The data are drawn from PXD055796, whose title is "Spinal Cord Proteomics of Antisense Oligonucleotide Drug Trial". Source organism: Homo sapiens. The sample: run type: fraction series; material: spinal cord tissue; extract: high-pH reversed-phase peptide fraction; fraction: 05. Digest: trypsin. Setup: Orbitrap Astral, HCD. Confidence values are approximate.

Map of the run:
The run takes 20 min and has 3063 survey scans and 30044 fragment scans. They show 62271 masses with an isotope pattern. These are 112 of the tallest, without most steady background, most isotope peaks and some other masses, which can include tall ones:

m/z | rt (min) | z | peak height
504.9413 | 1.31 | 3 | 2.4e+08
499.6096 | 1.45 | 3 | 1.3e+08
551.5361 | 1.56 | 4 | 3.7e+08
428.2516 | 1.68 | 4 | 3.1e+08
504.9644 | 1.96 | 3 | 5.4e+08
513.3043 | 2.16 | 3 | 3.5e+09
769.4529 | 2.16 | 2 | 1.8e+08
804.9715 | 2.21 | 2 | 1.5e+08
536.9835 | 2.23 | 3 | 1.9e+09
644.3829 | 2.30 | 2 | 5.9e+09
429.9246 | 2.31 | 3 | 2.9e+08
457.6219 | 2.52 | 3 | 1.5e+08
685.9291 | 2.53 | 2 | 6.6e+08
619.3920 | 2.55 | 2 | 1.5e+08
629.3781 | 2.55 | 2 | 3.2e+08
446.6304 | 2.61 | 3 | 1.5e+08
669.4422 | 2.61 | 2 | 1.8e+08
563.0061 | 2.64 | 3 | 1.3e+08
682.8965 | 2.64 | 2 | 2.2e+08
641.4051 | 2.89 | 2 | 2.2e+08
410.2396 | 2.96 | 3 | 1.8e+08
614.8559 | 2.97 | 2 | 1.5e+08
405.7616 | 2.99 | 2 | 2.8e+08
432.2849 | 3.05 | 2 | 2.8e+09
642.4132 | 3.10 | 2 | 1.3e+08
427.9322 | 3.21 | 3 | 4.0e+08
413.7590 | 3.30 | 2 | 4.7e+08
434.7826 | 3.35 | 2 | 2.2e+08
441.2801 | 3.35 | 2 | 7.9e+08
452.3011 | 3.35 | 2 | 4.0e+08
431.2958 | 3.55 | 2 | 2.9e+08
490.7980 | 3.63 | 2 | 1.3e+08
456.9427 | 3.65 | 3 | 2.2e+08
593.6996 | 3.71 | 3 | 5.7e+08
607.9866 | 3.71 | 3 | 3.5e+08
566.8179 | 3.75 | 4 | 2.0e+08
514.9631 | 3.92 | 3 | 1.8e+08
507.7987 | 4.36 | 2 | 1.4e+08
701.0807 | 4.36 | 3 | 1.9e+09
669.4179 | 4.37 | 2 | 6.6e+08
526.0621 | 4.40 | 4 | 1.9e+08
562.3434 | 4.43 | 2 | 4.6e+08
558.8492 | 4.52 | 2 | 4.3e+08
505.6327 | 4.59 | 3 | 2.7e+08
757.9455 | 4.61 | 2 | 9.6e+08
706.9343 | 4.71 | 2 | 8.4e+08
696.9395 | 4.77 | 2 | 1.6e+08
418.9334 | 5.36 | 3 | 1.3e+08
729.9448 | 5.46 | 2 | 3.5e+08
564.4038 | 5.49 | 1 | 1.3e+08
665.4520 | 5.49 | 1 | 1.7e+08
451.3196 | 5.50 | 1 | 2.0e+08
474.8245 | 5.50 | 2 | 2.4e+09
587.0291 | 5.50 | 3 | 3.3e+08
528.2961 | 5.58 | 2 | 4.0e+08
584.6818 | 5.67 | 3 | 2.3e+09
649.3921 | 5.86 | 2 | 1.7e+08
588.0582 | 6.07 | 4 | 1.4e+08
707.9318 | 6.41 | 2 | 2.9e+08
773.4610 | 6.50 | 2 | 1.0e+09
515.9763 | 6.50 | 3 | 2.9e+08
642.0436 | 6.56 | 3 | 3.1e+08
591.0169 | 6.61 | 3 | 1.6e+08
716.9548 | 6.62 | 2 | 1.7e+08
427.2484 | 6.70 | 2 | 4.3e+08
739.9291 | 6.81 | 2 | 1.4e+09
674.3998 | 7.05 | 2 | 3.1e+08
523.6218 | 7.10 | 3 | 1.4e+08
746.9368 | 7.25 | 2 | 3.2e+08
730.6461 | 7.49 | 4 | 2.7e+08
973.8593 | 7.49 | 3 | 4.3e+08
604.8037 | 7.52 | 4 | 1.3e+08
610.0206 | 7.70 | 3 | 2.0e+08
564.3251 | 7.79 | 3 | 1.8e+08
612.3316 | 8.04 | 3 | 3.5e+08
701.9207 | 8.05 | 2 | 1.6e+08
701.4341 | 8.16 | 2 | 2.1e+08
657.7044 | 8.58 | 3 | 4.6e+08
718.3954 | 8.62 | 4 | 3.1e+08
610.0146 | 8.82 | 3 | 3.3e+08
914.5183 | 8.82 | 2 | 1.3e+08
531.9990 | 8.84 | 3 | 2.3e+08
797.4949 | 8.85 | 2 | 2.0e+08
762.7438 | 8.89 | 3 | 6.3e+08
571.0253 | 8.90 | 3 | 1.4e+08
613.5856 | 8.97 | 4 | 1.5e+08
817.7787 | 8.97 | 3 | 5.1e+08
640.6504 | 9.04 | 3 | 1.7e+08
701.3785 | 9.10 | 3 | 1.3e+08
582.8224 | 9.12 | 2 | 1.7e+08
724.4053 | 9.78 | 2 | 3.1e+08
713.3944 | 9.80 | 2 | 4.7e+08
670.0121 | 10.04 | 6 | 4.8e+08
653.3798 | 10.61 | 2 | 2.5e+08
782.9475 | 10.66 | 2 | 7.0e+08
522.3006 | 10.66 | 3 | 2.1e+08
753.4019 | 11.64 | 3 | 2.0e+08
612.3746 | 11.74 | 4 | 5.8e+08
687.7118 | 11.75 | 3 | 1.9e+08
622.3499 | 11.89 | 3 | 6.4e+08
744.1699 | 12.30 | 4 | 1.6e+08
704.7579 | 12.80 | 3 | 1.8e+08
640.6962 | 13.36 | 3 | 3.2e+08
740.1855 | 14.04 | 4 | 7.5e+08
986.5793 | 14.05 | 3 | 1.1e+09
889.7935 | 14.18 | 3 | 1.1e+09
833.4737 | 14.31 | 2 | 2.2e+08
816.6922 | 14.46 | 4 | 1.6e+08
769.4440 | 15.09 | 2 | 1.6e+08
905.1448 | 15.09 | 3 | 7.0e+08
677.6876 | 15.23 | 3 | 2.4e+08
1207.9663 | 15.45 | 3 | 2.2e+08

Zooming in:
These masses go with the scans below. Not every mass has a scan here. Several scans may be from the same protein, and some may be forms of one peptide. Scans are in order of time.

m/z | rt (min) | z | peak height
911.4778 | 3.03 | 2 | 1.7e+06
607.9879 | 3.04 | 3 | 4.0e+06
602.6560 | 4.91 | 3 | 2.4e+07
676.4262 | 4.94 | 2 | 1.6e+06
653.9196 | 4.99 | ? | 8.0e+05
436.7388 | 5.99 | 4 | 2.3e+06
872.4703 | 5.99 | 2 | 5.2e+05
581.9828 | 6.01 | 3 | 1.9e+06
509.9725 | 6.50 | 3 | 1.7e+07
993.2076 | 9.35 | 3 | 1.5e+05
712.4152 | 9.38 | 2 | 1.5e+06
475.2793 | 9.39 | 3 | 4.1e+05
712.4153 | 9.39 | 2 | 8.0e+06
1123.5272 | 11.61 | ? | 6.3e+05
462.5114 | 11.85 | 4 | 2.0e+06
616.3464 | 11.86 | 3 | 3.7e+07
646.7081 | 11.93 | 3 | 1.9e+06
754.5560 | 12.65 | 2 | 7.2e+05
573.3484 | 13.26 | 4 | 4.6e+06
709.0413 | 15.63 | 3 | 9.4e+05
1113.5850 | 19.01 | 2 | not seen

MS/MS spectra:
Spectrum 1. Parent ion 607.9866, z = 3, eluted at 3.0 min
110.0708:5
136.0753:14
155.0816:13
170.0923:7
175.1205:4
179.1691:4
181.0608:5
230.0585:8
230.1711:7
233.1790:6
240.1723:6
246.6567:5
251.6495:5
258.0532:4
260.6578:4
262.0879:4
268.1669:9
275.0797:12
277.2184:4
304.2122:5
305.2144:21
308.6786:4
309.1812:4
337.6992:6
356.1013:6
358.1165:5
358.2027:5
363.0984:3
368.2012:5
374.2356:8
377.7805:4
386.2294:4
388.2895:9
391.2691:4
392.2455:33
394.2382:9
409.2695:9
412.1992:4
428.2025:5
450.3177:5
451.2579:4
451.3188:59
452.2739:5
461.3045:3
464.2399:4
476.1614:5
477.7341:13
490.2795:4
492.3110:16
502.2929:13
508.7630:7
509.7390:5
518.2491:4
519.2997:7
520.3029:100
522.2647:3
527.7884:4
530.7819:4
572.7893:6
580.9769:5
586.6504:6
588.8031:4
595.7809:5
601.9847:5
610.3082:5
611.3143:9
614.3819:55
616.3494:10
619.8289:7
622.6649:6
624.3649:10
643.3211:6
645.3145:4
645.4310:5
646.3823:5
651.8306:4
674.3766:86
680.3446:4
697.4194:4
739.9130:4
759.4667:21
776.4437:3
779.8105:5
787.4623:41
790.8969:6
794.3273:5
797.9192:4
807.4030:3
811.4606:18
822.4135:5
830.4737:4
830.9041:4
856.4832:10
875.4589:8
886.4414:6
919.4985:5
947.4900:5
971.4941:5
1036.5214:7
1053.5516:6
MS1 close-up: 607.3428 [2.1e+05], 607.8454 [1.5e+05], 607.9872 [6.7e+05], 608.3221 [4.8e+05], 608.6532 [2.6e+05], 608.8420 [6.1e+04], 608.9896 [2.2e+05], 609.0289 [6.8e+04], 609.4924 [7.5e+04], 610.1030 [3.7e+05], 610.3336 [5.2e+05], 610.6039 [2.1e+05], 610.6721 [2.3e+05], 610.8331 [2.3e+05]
Peaks accounted for: y1 (451.3188); y2 (614.3819); y4 (875.4589); y5^2+ (518.2491); y8^2+ (651.8306); b1 (392.2455); b2 (520.3029); b4 (674.3766); b5 (787.4623); b6 (947.4900); y3-CH4SO (697.4194); y4-CH4SO (811.4606); y5-CH4SO (971.4941); y5-NH3^2+ (509.7390); y8-CH4SO^2+ (619.8289); b2-H2O (502.2929); a2 (492.3110); a4 (646.3823); a5 (759.4667); a6 (919.4985); parent-CH4SO^3+ (586.6504); parent-H2O^3+ (601.9847); int(PG) (155.0816); int(PGL) (268.1669); int(C(cam)N) (275.0797); imm(Y) (136.0753); intact tag (305.2144)
Possible peptides:
  (tmtpro)-SQPGLC(cam)NM(ox)YK(tmtpro) (confidence 99%)
Source protein: Isoform 3 of Myelin basic protein (MBP, P02686-3)

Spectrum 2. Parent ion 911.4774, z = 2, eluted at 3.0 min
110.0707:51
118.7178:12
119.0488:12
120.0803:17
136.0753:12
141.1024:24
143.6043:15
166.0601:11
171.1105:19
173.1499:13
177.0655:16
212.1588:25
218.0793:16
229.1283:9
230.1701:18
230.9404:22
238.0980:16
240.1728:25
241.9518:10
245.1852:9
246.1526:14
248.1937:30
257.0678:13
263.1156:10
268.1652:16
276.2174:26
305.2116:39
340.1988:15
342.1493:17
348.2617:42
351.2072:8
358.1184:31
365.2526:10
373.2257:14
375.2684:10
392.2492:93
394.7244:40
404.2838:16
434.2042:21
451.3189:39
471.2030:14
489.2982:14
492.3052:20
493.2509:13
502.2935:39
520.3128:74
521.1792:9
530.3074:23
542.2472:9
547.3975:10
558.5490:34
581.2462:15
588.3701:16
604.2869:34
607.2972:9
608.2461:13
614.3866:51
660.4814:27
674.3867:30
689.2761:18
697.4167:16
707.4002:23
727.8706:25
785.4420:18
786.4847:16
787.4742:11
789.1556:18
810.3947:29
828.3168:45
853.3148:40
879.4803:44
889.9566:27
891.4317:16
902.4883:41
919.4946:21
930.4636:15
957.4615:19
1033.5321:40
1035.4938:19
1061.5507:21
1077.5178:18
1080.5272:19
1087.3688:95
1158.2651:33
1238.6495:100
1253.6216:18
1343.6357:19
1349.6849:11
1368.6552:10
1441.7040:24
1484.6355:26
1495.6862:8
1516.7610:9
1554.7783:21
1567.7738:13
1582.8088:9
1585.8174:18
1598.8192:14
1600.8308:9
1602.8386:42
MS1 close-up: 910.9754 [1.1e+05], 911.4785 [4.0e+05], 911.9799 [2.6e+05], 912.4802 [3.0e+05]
The same neutral mass as scan 1, at another charge and at about the same time. Shared peaks include scan 1's b1, b2, b4, b5, y1 and y2.
Peaks accounted for: y1 (451.3189); y2 (614.3866); y5 (1035.4938); b1 (392.2492); b2 (520.3128); b4 (674.3867); b5 (787.4742); b7 (1061.5507); b2-H2O (502.2935); b6-NH3 (930.4636); a2 (492.3052); parent-H2O^2+ (902.4883); imm(Y) (136.0753)
Possible peptides:
  (tmtpro)-SQPGLC(cam)NM(ox)YK(tmtpro) (confidence 99%)
Source protein: Isoform 3 of Myelin basic protein (MBP, P02686-3)

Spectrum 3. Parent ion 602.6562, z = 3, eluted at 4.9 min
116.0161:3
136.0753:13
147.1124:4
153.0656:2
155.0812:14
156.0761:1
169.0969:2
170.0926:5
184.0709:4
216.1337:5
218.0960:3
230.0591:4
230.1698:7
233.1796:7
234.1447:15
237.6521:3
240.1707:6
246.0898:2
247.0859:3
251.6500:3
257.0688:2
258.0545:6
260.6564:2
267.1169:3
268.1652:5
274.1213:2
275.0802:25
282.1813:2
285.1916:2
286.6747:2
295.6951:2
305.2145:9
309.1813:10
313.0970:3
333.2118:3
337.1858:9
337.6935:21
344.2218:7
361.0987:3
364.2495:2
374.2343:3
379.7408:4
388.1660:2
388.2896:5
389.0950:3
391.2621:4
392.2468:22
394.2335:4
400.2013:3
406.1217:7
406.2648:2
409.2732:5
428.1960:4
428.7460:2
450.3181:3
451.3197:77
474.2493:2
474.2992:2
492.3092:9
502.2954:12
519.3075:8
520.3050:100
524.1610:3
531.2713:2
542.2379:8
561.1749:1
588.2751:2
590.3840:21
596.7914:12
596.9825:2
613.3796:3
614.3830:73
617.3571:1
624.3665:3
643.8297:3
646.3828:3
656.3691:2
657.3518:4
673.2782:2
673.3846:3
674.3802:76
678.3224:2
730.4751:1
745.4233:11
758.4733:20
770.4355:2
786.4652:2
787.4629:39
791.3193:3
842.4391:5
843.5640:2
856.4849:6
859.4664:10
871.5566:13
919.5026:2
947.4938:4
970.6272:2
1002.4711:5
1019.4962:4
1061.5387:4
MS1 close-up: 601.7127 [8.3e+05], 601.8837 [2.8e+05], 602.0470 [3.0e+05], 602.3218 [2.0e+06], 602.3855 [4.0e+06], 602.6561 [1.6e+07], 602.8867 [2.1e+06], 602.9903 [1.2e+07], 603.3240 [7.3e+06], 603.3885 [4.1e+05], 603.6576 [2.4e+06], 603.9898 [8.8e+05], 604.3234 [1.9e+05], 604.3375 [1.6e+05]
Relative to scan 1, the neutral mass is about 15.99 Da lighter. Recurring here: that scan's b1, b2, b4, b5, b6, y1 and y2. Moved by the same mass, divided by the ion's charge: that scan's y4 to 859.4664, y8^2+ to 643.8297.
Peaks accounted for: y1 (451.3197); y2 (614.3830); y3 (745.4233); y4 (859.4664); y5 (1019.4962); y8^2+ (643.8297); b1 (392.2468); b2 (520.3050); b3 (617.3571); b4 (674.3802); b5 (787.4629); b6 (947.4938); b7 (1061.5387); y4-NH3 (842.4391); y5-NH3 (1002.4711); b2-H2O (502.2954); b4-H2O (656.3691); b4-NH3 (657.3518); b5-NH3 (770.4355); a1 (364.2495); a2 (492.3092); a4 (646.3828); a6 (919.5026); parent-NH3^3+ (596.9825); int(PG) (155.0812); int(NM-CO) (218.0960); int(NM) (246.0898); int(C(cam)N-CO) (247.0859); int(PGL) (268.1652); int(LC(cam)) (274.1213); int(C(cam)N) (275.0802); int(LC(cam)N) (388.1660); int(C(cam)NM) (406.1217); int(PGLC(cam)) (428.1960); int(PGLC(cam)N) (542.2379); int(PGLC(cam)NM) (673.2782); imm(Y) (136.0753); intact tag (305.2145)
Possible peptides:
  (tmtpro)-SQPGLC(cam)NMYK(tmtpro) (confidence 99%)
Source protein: Isoform 3 of Myelin basic protein (MBP, P02686-3)

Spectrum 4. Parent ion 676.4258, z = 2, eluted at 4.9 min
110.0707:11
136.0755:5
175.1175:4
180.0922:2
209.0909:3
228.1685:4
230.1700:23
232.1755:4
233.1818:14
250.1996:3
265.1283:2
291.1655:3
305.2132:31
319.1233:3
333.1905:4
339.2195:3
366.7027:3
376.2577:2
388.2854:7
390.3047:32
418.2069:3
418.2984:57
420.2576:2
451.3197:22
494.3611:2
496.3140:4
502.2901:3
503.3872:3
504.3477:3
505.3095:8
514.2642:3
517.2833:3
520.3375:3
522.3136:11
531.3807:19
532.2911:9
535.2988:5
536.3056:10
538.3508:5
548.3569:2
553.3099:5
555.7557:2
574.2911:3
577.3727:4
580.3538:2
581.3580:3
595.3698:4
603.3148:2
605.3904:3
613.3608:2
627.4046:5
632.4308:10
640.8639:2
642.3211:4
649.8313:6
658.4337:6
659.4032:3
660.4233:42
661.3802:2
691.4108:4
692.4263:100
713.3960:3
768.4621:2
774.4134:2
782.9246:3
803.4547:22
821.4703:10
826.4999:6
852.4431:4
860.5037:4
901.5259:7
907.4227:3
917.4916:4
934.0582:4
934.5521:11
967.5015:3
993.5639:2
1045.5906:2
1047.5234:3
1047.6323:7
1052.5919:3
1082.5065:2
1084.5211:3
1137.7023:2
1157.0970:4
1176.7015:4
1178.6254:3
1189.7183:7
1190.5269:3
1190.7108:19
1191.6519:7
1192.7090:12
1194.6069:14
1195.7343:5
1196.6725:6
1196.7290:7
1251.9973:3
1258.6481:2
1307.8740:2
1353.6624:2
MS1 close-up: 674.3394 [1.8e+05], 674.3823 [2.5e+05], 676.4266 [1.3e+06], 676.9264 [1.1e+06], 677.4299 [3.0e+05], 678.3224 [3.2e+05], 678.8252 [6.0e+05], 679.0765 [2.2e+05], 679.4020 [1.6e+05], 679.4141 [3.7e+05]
Peaks accounted for: y1 (451.3197); y2 (538.3508); y3 (595.3698); y4 (692.4263); y5 (821.4703); y6 (934.5521); b1 (418.2984); b2 (531.3807); b3 (660.4233); b6 (901.5259); y2-H2O (520.3375); y5-H2O (803.4547); a1 (390.3047); a2 (503.3872); a3 (632.4308); intact tag (305.2132)
Possible peptides:
  (tmtpro)-LIEPGSK(tmtpro) (confidence 99%)
Source protein: Switch-associated protein 70 (SWAP70, Q9UH65)

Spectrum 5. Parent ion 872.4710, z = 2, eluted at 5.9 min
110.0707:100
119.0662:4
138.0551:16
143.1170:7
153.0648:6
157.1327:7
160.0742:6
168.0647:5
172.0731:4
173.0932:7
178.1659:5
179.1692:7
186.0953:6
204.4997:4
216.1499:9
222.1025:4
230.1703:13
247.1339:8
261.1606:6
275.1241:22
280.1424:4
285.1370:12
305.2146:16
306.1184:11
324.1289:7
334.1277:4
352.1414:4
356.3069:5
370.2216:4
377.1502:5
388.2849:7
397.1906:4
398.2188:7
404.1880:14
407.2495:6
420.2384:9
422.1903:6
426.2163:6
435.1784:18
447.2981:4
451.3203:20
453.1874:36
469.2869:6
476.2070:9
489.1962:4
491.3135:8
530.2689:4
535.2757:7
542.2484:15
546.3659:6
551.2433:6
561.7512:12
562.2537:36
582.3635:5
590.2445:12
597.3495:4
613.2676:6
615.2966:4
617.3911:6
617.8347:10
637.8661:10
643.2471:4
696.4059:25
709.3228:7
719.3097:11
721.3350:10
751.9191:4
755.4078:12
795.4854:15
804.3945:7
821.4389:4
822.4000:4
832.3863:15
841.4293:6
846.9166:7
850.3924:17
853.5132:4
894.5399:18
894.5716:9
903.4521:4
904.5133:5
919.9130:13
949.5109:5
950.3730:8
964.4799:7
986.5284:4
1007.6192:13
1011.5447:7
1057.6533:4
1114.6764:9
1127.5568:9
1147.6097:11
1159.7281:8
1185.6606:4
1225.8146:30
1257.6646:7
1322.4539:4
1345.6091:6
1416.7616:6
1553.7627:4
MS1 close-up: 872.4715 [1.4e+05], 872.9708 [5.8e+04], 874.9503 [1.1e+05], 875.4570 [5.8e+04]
Peaks accounted for: y1 (451.3203); y2 (582.3635); y3 (696.4059); y4 (795.4854); y5 (894.5399); y6 (1007.6192); b3 (453.1874); b4 (590.2445); b6 (850.3924); y8-NH3^2+ (637.8661); b3-H2O (435.1784); b5-H2O (719.3097); b6-H2O (832.3863); a4 (562.2537); a6 (822.4000); int(HFL) (398.2188); int(HHF) (422.1903); int(HHFL) (535.2757); imm(H) (110.0707); intact tag (305.2146)
Possible peptides:
  EWHHFLVVNMK(tmtpro) (confidence 99%)
Source protein: Phosphatidylethanolamine-binding protein 1 (PEBP1, P30086)

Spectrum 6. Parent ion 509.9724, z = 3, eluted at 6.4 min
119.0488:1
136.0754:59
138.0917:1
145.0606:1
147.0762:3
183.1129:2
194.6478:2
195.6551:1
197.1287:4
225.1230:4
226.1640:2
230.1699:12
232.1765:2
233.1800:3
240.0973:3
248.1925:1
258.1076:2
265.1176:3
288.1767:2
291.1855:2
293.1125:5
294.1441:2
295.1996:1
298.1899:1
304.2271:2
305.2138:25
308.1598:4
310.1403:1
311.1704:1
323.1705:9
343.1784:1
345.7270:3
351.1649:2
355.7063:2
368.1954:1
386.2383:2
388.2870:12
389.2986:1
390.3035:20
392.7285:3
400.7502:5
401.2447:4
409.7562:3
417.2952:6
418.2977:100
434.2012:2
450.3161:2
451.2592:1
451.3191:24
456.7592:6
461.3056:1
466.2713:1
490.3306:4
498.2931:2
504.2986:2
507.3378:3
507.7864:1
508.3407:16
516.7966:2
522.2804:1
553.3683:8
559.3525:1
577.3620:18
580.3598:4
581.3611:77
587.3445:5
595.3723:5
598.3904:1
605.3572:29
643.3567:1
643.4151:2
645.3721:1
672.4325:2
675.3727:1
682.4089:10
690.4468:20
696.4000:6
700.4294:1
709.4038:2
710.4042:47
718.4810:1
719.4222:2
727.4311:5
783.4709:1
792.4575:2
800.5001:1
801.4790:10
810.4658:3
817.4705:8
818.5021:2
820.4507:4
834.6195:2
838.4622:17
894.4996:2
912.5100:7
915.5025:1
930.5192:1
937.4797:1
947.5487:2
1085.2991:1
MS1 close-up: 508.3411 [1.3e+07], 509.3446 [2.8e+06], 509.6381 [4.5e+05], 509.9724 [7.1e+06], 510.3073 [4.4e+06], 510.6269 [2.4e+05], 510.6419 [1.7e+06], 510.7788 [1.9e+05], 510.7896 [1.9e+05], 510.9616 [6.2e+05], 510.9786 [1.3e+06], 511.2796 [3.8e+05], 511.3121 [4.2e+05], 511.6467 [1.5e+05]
Peaks accounted for: no ion series assigned
Possible peptides: no peptide assigned

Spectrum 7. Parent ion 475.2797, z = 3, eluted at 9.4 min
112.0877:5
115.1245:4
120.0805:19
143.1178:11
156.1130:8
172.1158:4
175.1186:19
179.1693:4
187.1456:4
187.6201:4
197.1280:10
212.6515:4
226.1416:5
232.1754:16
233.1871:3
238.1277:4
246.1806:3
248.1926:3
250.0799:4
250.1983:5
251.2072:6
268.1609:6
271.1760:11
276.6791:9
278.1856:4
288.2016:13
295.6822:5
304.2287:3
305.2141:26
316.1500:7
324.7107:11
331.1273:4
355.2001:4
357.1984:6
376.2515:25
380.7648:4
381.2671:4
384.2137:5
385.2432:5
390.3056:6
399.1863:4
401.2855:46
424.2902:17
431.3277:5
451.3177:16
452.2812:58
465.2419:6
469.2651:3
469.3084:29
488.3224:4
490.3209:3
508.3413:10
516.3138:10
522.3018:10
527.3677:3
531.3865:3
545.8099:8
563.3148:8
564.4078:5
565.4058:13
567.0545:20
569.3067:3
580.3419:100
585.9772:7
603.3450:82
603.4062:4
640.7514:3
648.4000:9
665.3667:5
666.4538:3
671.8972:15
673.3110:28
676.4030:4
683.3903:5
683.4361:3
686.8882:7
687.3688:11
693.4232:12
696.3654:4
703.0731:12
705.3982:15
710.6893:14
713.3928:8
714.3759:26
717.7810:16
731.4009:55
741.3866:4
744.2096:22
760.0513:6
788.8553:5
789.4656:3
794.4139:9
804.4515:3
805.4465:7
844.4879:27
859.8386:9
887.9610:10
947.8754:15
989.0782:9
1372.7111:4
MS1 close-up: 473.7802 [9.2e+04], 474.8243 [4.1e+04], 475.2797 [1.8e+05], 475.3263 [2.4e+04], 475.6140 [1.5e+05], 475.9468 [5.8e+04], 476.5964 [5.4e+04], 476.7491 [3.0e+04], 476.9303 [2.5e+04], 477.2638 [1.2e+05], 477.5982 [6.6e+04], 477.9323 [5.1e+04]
Peaks accounted for: y1 (175.1186); y2 (288.2016); y3 (401.2855); y4 (516.3138); y5 (603.3450); y6 (731.4009); y7 (844.4879); b1 (452.2812); b2 (580.3419); b3 (693.4232); y2-NH3 (271.1760); y6-H2O (713.3928); y6-NH3 (714.3759); y6-H2O^2+ (357.1984); b2-NH3 (563.3148); b3-NH3 (676.4030); b4-NH3 (804.4515); a1 (424.2902); int(SDL) (316.1500); imm(R-NH3) (112.0877); imm(F) (120.0805); intact tag (305.2141)
Possible peptides:
  (tmtpro)-FQLQSDLLR (confidence 99%)
Source protein: Galactose mutarotase (GALM, Q96C23)

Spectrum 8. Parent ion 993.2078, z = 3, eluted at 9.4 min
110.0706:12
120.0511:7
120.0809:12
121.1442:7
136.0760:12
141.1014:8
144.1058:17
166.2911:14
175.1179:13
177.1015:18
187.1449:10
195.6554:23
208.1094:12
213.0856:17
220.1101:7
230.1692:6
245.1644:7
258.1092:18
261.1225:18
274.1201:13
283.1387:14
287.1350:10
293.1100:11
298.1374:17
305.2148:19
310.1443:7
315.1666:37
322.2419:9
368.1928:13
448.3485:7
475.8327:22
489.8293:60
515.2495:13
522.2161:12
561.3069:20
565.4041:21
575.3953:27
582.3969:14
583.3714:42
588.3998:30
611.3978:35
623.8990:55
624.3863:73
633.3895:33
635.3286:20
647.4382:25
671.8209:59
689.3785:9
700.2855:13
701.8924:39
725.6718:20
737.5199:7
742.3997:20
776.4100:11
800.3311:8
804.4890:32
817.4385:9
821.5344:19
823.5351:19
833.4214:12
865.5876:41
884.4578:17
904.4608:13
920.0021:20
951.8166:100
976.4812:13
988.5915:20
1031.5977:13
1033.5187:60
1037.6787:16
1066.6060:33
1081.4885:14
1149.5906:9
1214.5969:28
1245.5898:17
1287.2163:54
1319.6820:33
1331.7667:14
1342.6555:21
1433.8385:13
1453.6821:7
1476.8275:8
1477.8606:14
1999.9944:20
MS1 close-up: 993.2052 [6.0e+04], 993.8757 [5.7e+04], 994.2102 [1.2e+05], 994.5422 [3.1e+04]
Peaks accounted for: y1 (175.1179); y6 (689.3785); y7 (776.4100); y8 (833.4214); y9 (904.4608); y10 (1033.5187); y12 (1245.5898); y13 (1342.6555); y13^2+ (671.8209); b1 (737.5199); b2 (865.5876); b3^2+ (489.8293); b5^2+ (633.3895); y14-NH3 (1453.6821); b5-H2O^2+ (624.3863); int(EAG) (258.1092); int(AGSA) (287.1350); intact tag (305.2148)
Possible peptides:
  (tmtpro)-K(tmtpro)QIWTLEQPPDEAGSAAVC(cam)LR (confidence 99%)
Source protein: Fascin (FSCN1, Q16658)

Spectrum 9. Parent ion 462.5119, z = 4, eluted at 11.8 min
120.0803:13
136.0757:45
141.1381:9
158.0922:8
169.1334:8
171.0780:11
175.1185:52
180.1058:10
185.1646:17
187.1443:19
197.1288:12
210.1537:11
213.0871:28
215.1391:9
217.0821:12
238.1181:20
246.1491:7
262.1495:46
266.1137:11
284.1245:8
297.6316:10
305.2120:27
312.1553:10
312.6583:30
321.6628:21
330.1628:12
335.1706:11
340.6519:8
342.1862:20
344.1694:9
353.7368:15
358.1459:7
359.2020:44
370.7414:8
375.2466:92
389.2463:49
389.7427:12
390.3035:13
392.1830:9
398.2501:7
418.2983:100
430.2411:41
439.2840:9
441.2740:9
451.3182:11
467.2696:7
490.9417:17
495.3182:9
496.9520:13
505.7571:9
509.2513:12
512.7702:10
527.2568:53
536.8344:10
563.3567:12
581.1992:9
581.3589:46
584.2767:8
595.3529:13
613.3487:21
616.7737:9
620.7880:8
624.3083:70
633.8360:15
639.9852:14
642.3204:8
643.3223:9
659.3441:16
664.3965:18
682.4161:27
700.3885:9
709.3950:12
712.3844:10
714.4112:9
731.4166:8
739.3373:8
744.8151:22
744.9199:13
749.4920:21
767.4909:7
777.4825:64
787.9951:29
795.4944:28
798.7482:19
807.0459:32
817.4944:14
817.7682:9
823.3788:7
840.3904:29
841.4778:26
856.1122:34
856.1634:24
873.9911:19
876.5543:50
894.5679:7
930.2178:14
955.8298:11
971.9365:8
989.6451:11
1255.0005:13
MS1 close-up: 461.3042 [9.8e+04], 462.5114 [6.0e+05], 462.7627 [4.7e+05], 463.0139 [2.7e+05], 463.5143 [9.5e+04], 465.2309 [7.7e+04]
Peaks accounted for: no ion series assigned
Possible peptides: unidentified

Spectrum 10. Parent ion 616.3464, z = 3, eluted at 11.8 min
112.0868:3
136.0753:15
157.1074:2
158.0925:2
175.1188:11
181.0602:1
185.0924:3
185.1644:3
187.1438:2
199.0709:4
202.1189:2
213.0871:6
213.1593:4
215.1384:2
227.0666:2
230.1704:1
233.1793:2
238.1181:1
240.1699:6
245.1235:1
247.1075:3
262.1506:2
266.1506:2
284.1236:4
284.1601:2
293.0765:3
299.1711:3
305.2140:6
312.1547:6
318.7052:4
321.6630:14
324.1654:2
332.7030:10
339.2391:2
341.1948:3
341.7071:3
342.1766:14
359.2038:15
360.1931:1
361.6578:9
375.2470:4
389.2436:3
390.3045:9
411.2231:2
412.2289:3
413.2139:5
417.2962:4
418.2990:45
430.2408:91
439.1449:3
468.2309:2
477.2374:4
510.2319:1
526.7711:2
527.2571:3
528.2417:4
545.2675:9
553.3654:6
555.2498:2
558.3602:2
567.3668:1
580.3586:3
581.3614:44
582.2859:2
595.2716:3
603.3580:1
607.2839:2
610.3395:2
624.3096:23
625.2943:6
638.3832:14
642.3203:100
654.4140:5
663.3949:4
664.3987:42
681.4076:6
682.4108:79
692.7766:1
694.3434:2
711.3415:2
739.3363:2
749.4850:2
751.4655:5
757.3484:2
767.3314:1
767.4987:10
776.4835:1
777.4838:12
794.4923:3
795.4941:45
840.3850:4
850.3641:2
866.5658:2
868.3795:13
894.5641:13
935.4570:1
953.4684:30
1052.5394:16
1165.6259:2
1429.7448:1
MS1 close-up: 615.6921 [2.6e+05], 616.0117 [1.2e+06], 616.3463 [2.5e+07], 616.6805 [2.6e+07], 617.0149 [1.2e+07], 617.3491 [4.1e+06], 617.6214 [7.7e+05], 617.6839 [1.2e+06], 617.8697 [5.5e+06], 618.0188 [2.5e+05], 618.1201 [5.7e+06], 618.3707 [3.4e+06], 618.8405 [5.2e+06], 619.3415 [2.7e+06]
Peaks accounted for: y1 (175.1188); y2 (262.1506); y3 (359.2038); y4 (430.2408); y5 (545.2675); y6 (642.3203); y6^2+ (321.6630); y7 (757.3484); y8 (840.3850); y9 (953.4684); y9^2+ (477.2374); y10 (1052.5394); y10^2+ (526.7711); y11 (1165.6259); y13 (1429.7448); b1 (418.2990); b2 (581.3614); b3 (682.4108); b4 (795.4941); b5 (894.5641); y1-H2O (157.1074); y1-NH3 (158.0925); y2-NH3 (245.1235); y3-H2O (341.1948); y3-NH3 (342.1766); y4-H2O (412.2289); y4-NH3 (413.2139); y5-H2O (527.2571); y5-NH3 (528.2417); y6-H2O (624.3096); y6-NH3 (625.2943); y7-H2O (739.3363); y9-H2O (935.4570); y9-H2O^2+ (468.2309); b3-H2O (664.3987); b4-H2O (777.4838); a1 (390.3045); a2 (553.3654); a3 (654.4140); a4 (767.4987); a5 (866.5658); parent-H2O^3+ (610.3395); int(T(-h2o)D-H2O) (181.0602); int(PS) (185.0924); int(LV-CO) (185.1644); int(TL-CO) (187.1438); int(T(-h2o)D) (199.0709); int(DP) (213.0871); int(LV) (213.1593); int(TL) (215.1384); int(PDA) (284.1236); int(LT(-h2o)D) (312.1547); int(VLT(-h2o)D) (411.2231); imm(R-NH3) (112.0868); imm(Y) (136.0753); intact tag (305.2140)
Possible peptides:
  (tmtpro)-LYTLVLT(-h2o)DPDAPSR (confidence 85%)
  (tmtpro)-LYTLVLTD(-h2o)PDAPSR (confidence 5%)
Same sequence; the site is what is uncertain.
Source protein: Phosphatidylethanolamine-binding protein 1 (PEBP1, P30086)

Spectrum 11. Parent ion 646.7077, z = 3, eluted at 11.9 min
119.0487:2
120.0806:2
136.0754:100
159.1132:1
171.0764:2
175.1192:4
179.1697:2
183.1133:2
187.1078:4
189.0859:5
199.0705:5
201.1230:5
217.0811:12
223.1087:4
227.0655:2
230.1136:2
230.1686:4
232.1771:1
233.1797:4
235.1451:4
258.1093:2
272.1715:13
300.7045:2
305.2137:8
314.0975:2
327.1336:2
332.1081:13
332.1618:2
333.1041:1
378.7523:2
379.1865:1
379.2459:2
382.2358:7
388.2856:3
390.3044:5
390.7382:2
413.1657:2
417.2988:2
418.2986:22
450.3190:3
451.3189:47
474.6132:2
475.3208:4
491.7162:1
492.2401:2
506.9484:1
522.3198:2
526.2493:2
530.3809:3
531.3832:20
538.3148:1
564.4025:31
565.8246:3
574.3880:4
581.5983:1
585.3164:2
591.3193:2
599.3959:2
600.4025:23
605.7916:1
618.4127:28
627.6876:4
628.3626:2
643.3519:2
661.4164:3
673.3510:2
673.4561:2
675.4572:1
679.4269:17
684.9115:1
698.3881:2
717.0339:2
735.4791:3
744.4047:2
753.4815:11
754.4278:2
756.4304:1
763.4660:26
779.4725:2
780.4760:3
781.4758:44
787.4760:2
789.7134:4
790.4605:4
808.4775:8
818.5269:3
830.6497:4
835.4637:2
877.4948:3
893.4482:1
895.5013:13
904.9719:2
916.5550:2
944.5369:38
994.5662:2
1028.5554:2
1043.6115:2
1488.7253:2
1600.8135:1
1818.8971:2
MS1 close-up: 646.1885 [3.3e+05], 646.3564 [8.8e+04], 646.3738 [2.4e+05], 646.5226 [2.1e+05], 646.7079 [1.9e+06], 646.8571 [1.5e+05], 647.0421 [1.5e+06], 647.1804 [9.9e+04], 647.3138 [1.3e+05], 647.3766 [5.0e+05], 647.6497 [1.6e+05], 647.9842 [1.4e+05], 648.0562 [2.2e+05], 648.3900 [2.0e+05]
Peaks accounted for: y1 (451.3189); y2 (564.4025); y3 (679.4269); y4 (808.4775); y5 (895.5013); y6 (994.5662); b1 (418.2986); b2 (531.3832); b3 (618.4127); b4 (781.4758); b5 (944.5369); b6 (1043.6115); y3-H2O (661.4164); y4-H2O (790.4605); y5-H2O (877.4948); b3-H2O (600.4025); b4-H2O (763.4660); a1 (390.3044); a4 (753.4815); int(VS-CO) (159.1132); int(IS-H2O) (183.1133); int(VS) (187.1078); int(SE-CO) (189.0859); int(SE-H2O) (199.0705); int(IS) (201.1230); int(SE) (217.0811); int(SED-H2O) (314.0975); int(YY) (327.1336); int(SED) (332.1081); imm(Y) (136.0754); intact tag (305.2137)
Possible peptides:
  (tmtpro)-IISYYVSEDLK(tmtpro) (confidence 99%)
Source protein: Switch-associated protein 70 (SWAP70, Q9UH65)

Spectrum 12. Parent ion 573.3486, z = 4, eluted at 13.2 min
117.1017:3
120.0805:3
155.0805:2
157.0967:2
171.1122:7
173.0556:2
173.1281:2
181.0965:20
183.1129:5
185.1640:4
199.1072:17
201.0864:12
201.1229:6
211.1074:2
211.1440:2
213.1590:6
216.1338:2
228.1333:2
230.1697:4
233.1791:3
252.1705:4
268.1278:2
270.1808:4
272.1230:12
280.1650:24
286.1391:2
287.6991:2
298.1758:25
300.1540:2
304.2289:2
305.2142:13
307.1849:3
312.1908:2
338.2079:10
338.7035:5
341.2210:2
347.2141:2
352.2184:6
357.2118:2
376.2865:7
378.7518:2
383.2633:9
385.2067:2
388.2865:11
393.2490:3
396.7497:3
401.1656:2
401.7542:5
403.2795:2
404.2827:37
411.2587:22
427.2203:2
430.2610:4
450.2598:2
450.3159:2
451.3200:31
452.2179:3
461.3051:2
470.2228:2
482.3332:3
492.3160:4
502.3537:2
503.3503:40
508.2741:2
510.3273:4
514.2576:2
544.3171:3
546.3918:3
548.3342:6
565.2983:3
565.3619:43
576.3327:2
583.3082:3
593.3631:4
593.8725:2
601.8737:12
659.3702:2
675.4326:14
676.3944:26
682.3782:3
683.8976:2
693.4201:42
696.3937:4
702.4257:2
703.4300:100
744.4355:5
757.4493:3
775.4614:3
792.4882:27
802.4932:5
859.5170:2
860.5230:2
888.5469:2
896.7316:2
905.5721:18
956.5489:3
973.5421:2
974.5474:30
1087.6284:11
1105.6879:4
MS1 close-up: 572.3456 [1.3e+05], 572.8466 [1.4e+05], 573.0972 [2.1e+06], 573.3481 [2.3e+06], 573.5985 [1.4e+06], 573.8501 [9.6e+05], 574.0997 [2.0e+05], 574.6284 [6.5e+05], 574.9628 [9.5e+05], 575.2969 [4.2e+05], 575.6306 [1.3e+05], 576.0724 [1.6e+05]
Peaks accounted for: y1 (451.3200); y2 (565.3619); y3 (693.4201); y3^2+ (347.2141); y4 (792.4882); y4^2+ (396.7497); y5 (905.5721); y7 (1105.6879); y8^2+ (601.8737); y11^2+ (744.4355); b1 (404.2827); b2 (503.3503); b4 (703.4300); b5 (802.4932); b6 (859.5170); b7 (974.5474); b8 (1087.6284); y2-NH3 (548.3342); y3-NH3 (676.3944); y3-NH3^2+ (338.7035); y4-NH3 (775.4614); y5-NH3 (888.5469); y8-NH3^2+ (593.3631); a1 (376.2865); a3 (546.3918); a4 (675.4326); int(VG) (157.0967); int(VA) (171.1122); int(GD) (173.0556); int(TV-CO) (173.1281); int(PT-H2O) (181.0965); int(TV-H2O) (183.1129); int(VL-CO) (185.1640); int(PT) (199.1072); int(AE) (201.0864); int(TV) (201.1229); int(IP) (211.1440); int(VL) (213.1590); int(VQ) (228.1333); int(EVG-H2O) (268.1278); int(VGD) (272.1230); int(PTV-H2O) (280.1650); int(EVG) (286.1391); int(PTV) (298.1758); int(VAE) (300.1540); int(IPT) (312.1908); int(VGDI) (385.2067); int(EVGD) (401.1656); int(IPTV) (411.2587); int(DIPT) (427.2203); int(PTVLV) (510.3273); intact tag (305.2142); b6 13C (860.5230)
Possible peptides:
  (tmtpro)-VVAEVGDIPTVLVQNK(tmtpro) as its M+1 isotope (confidence 99%)
Source protein: Ras-related protein Rab-23 (RAB23, Q9ULC3)

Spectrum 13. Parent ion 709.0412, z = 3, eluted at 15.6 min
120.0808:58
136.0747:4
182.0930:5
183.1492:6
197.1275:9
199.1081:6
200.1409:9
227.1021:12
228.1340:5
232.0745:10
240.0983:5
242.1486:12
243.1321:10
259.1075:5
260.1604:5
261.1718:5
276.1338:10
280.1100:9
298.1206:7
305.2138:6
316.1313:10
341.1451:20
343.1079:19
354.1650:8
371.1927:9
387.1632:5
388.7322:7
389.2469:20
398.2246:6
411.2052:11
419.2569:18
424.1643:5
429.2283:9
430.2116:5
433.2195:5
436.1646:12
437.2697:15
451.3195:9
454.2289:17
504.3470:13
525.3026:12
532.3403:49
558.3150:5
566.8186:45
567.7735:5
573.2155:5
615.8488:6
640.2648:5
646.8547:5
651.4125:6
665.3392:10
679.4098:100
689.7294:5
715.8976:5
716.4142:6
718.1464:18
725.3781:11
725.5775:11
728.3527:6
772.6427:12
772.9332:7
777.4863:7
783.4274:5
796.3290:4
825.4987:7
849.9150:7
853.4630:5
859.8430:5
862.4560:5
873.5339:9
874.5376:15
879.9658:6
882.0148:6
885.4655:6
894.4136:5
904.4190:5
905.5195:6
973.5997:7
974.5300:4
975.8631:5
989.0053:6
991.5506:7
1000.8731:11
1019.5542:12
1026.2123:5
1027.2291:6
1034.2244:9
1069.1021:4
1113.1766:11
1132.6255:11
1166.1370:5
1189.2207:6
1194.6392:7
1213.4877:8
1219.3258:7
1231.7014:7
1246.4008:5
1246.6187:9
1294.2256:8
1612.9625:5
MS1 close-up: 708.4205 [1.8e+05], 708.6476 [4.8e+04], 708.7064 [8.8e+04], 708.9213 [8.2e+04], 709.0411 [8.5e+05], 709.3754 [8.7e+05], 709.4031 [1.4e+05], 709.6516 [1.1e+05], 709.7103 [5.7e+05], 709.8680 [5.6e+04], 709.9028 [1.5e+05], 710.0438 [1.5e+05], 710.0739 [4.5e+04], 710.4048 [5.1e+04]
Peaks accounted for: y2 (260.1604); y7 (894.4136); b1 (419.2569); b2 (532.3403); b3 (679.4098); b6 (1019.5542); b7 (1132.6255); b8 (1231.7014); y2-H2O (242.1486); y2-NH3 (243.1321); y3-NH3 (371.1927); a2 (504.3470); a3 (651.4125); a6 (991.5506); int(PEN) (341.1451); int(C(cam)FQ) (436.1646); int(PENL) (454.2289); imm(F) (120.0808); intact tag (305.2138)
Possible peptides:
  (tmtpro)-NLFPENLVQAC(cam)FQQI (confidence 99%)
Source protein: Excitatory amino acid transporter 2 (SLC1A2, P43004)

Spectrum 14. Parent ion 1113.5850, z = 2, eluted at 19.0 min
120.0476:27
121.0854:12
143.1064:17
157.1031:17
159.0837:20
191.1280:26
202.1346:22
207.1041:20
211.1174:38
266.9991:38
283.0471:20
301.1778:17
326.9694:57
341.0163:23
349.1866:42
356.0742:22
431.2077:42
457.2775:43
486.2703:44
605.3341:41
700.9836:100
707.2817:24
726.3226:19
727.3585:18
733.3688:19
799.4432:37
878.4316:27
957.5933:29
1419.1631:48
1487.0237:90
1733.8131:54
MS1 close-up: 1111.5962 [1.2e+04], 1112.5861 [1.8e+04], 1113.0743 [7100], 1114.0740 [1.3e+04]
Peaks accounted for: no ion series assigned
Possible peptides: no confident match

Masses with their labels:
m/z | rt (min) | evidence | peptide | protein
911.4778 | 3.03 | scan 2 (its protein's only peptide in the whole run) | (tmtpro)-SQPGLC(cam)NM(ox)YK(tmtpro) | MBP (rests on one peptide)
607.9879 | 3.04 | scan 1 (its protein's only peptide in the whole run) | (tmtpro)-SQPGLC(cam)NM(ox)YK(tmtpro) | MBP (rests on one peptide)
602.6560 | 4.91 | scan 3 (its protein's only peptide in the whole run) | (tmtpro)-SQPGLC(cam)NMYK(tmtpro) | MBP (rests on one peptide)
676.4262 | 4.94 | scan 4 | (tmtpro)-LIEPGSK(tmtpro) | SWAP70
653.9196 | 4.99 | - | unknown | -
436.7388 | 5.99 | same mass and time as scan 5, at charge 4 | EWHHFLVVNMK(tmtpro) | PEBP1
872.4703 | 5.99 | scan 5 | EWHHFLVVNMK(tmtpro) | PEBP1
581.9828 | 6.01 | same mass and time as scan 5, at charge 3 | EWHHFLVVNMK(tmtpro) | PEBP1
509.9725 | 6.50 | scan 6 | unknown | -
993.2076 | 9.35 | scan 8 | (tmtpro)-K(tmtpro)QIWTLEQPPDEAGSAAVC(cam)LR | FSCN1
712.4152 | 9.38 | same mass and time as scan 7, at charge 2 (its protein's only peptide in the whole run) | (tmtpro)-FQLQSDLLR | GALM (rests on one peptide)
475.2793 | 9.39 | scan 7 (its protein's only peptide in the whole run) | (tmtpro)-FQLQSDLLR | GALM (rests on one peptide)
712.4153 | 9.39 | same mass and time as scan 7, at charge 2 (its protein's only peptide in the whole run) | (tmtpro)-FQLQSDLLR | GALM (rests on one peptide)
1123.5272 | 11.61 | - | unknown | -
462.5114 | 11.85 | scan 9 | unknown | -
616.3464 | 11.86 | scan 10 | (tmtpro)-LYTLVLT(-h2o)DPDAPSR (site uncertain) | PEBP1
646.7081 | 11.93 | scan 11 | (tmtpro)-IISYYVSEDLK(tmtpro) | SWAP70
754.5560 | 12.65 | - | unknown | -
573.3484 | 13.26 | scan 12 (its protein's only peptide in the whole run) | (tmtpro)-VVAEVGDIPTVLVQNK(tmtpro) as its M+1 isotope | RAB23 (rests on one peptide)
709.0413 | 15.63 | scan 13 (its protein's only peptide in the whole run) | (tmtpro)-NLFPENLVQAC(cam)FQQI | SLC1A2 (rests on one peptide)
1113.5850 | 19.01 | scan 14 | unknown | -

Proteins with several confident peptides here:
- Scans 4 and 11: 2 peptides of Switch-associated protein 70 (SWAP70, Q9UH65). These scans cover residues 238-248 and 547-553 of its 585 residues.
- Scans 5 and 10: 2 peptides of Phosphatidylethanolamine-binding protein 1 (PEBP1, P30086). These scans cover residues 63-76 and 83-93 of its 187 residues.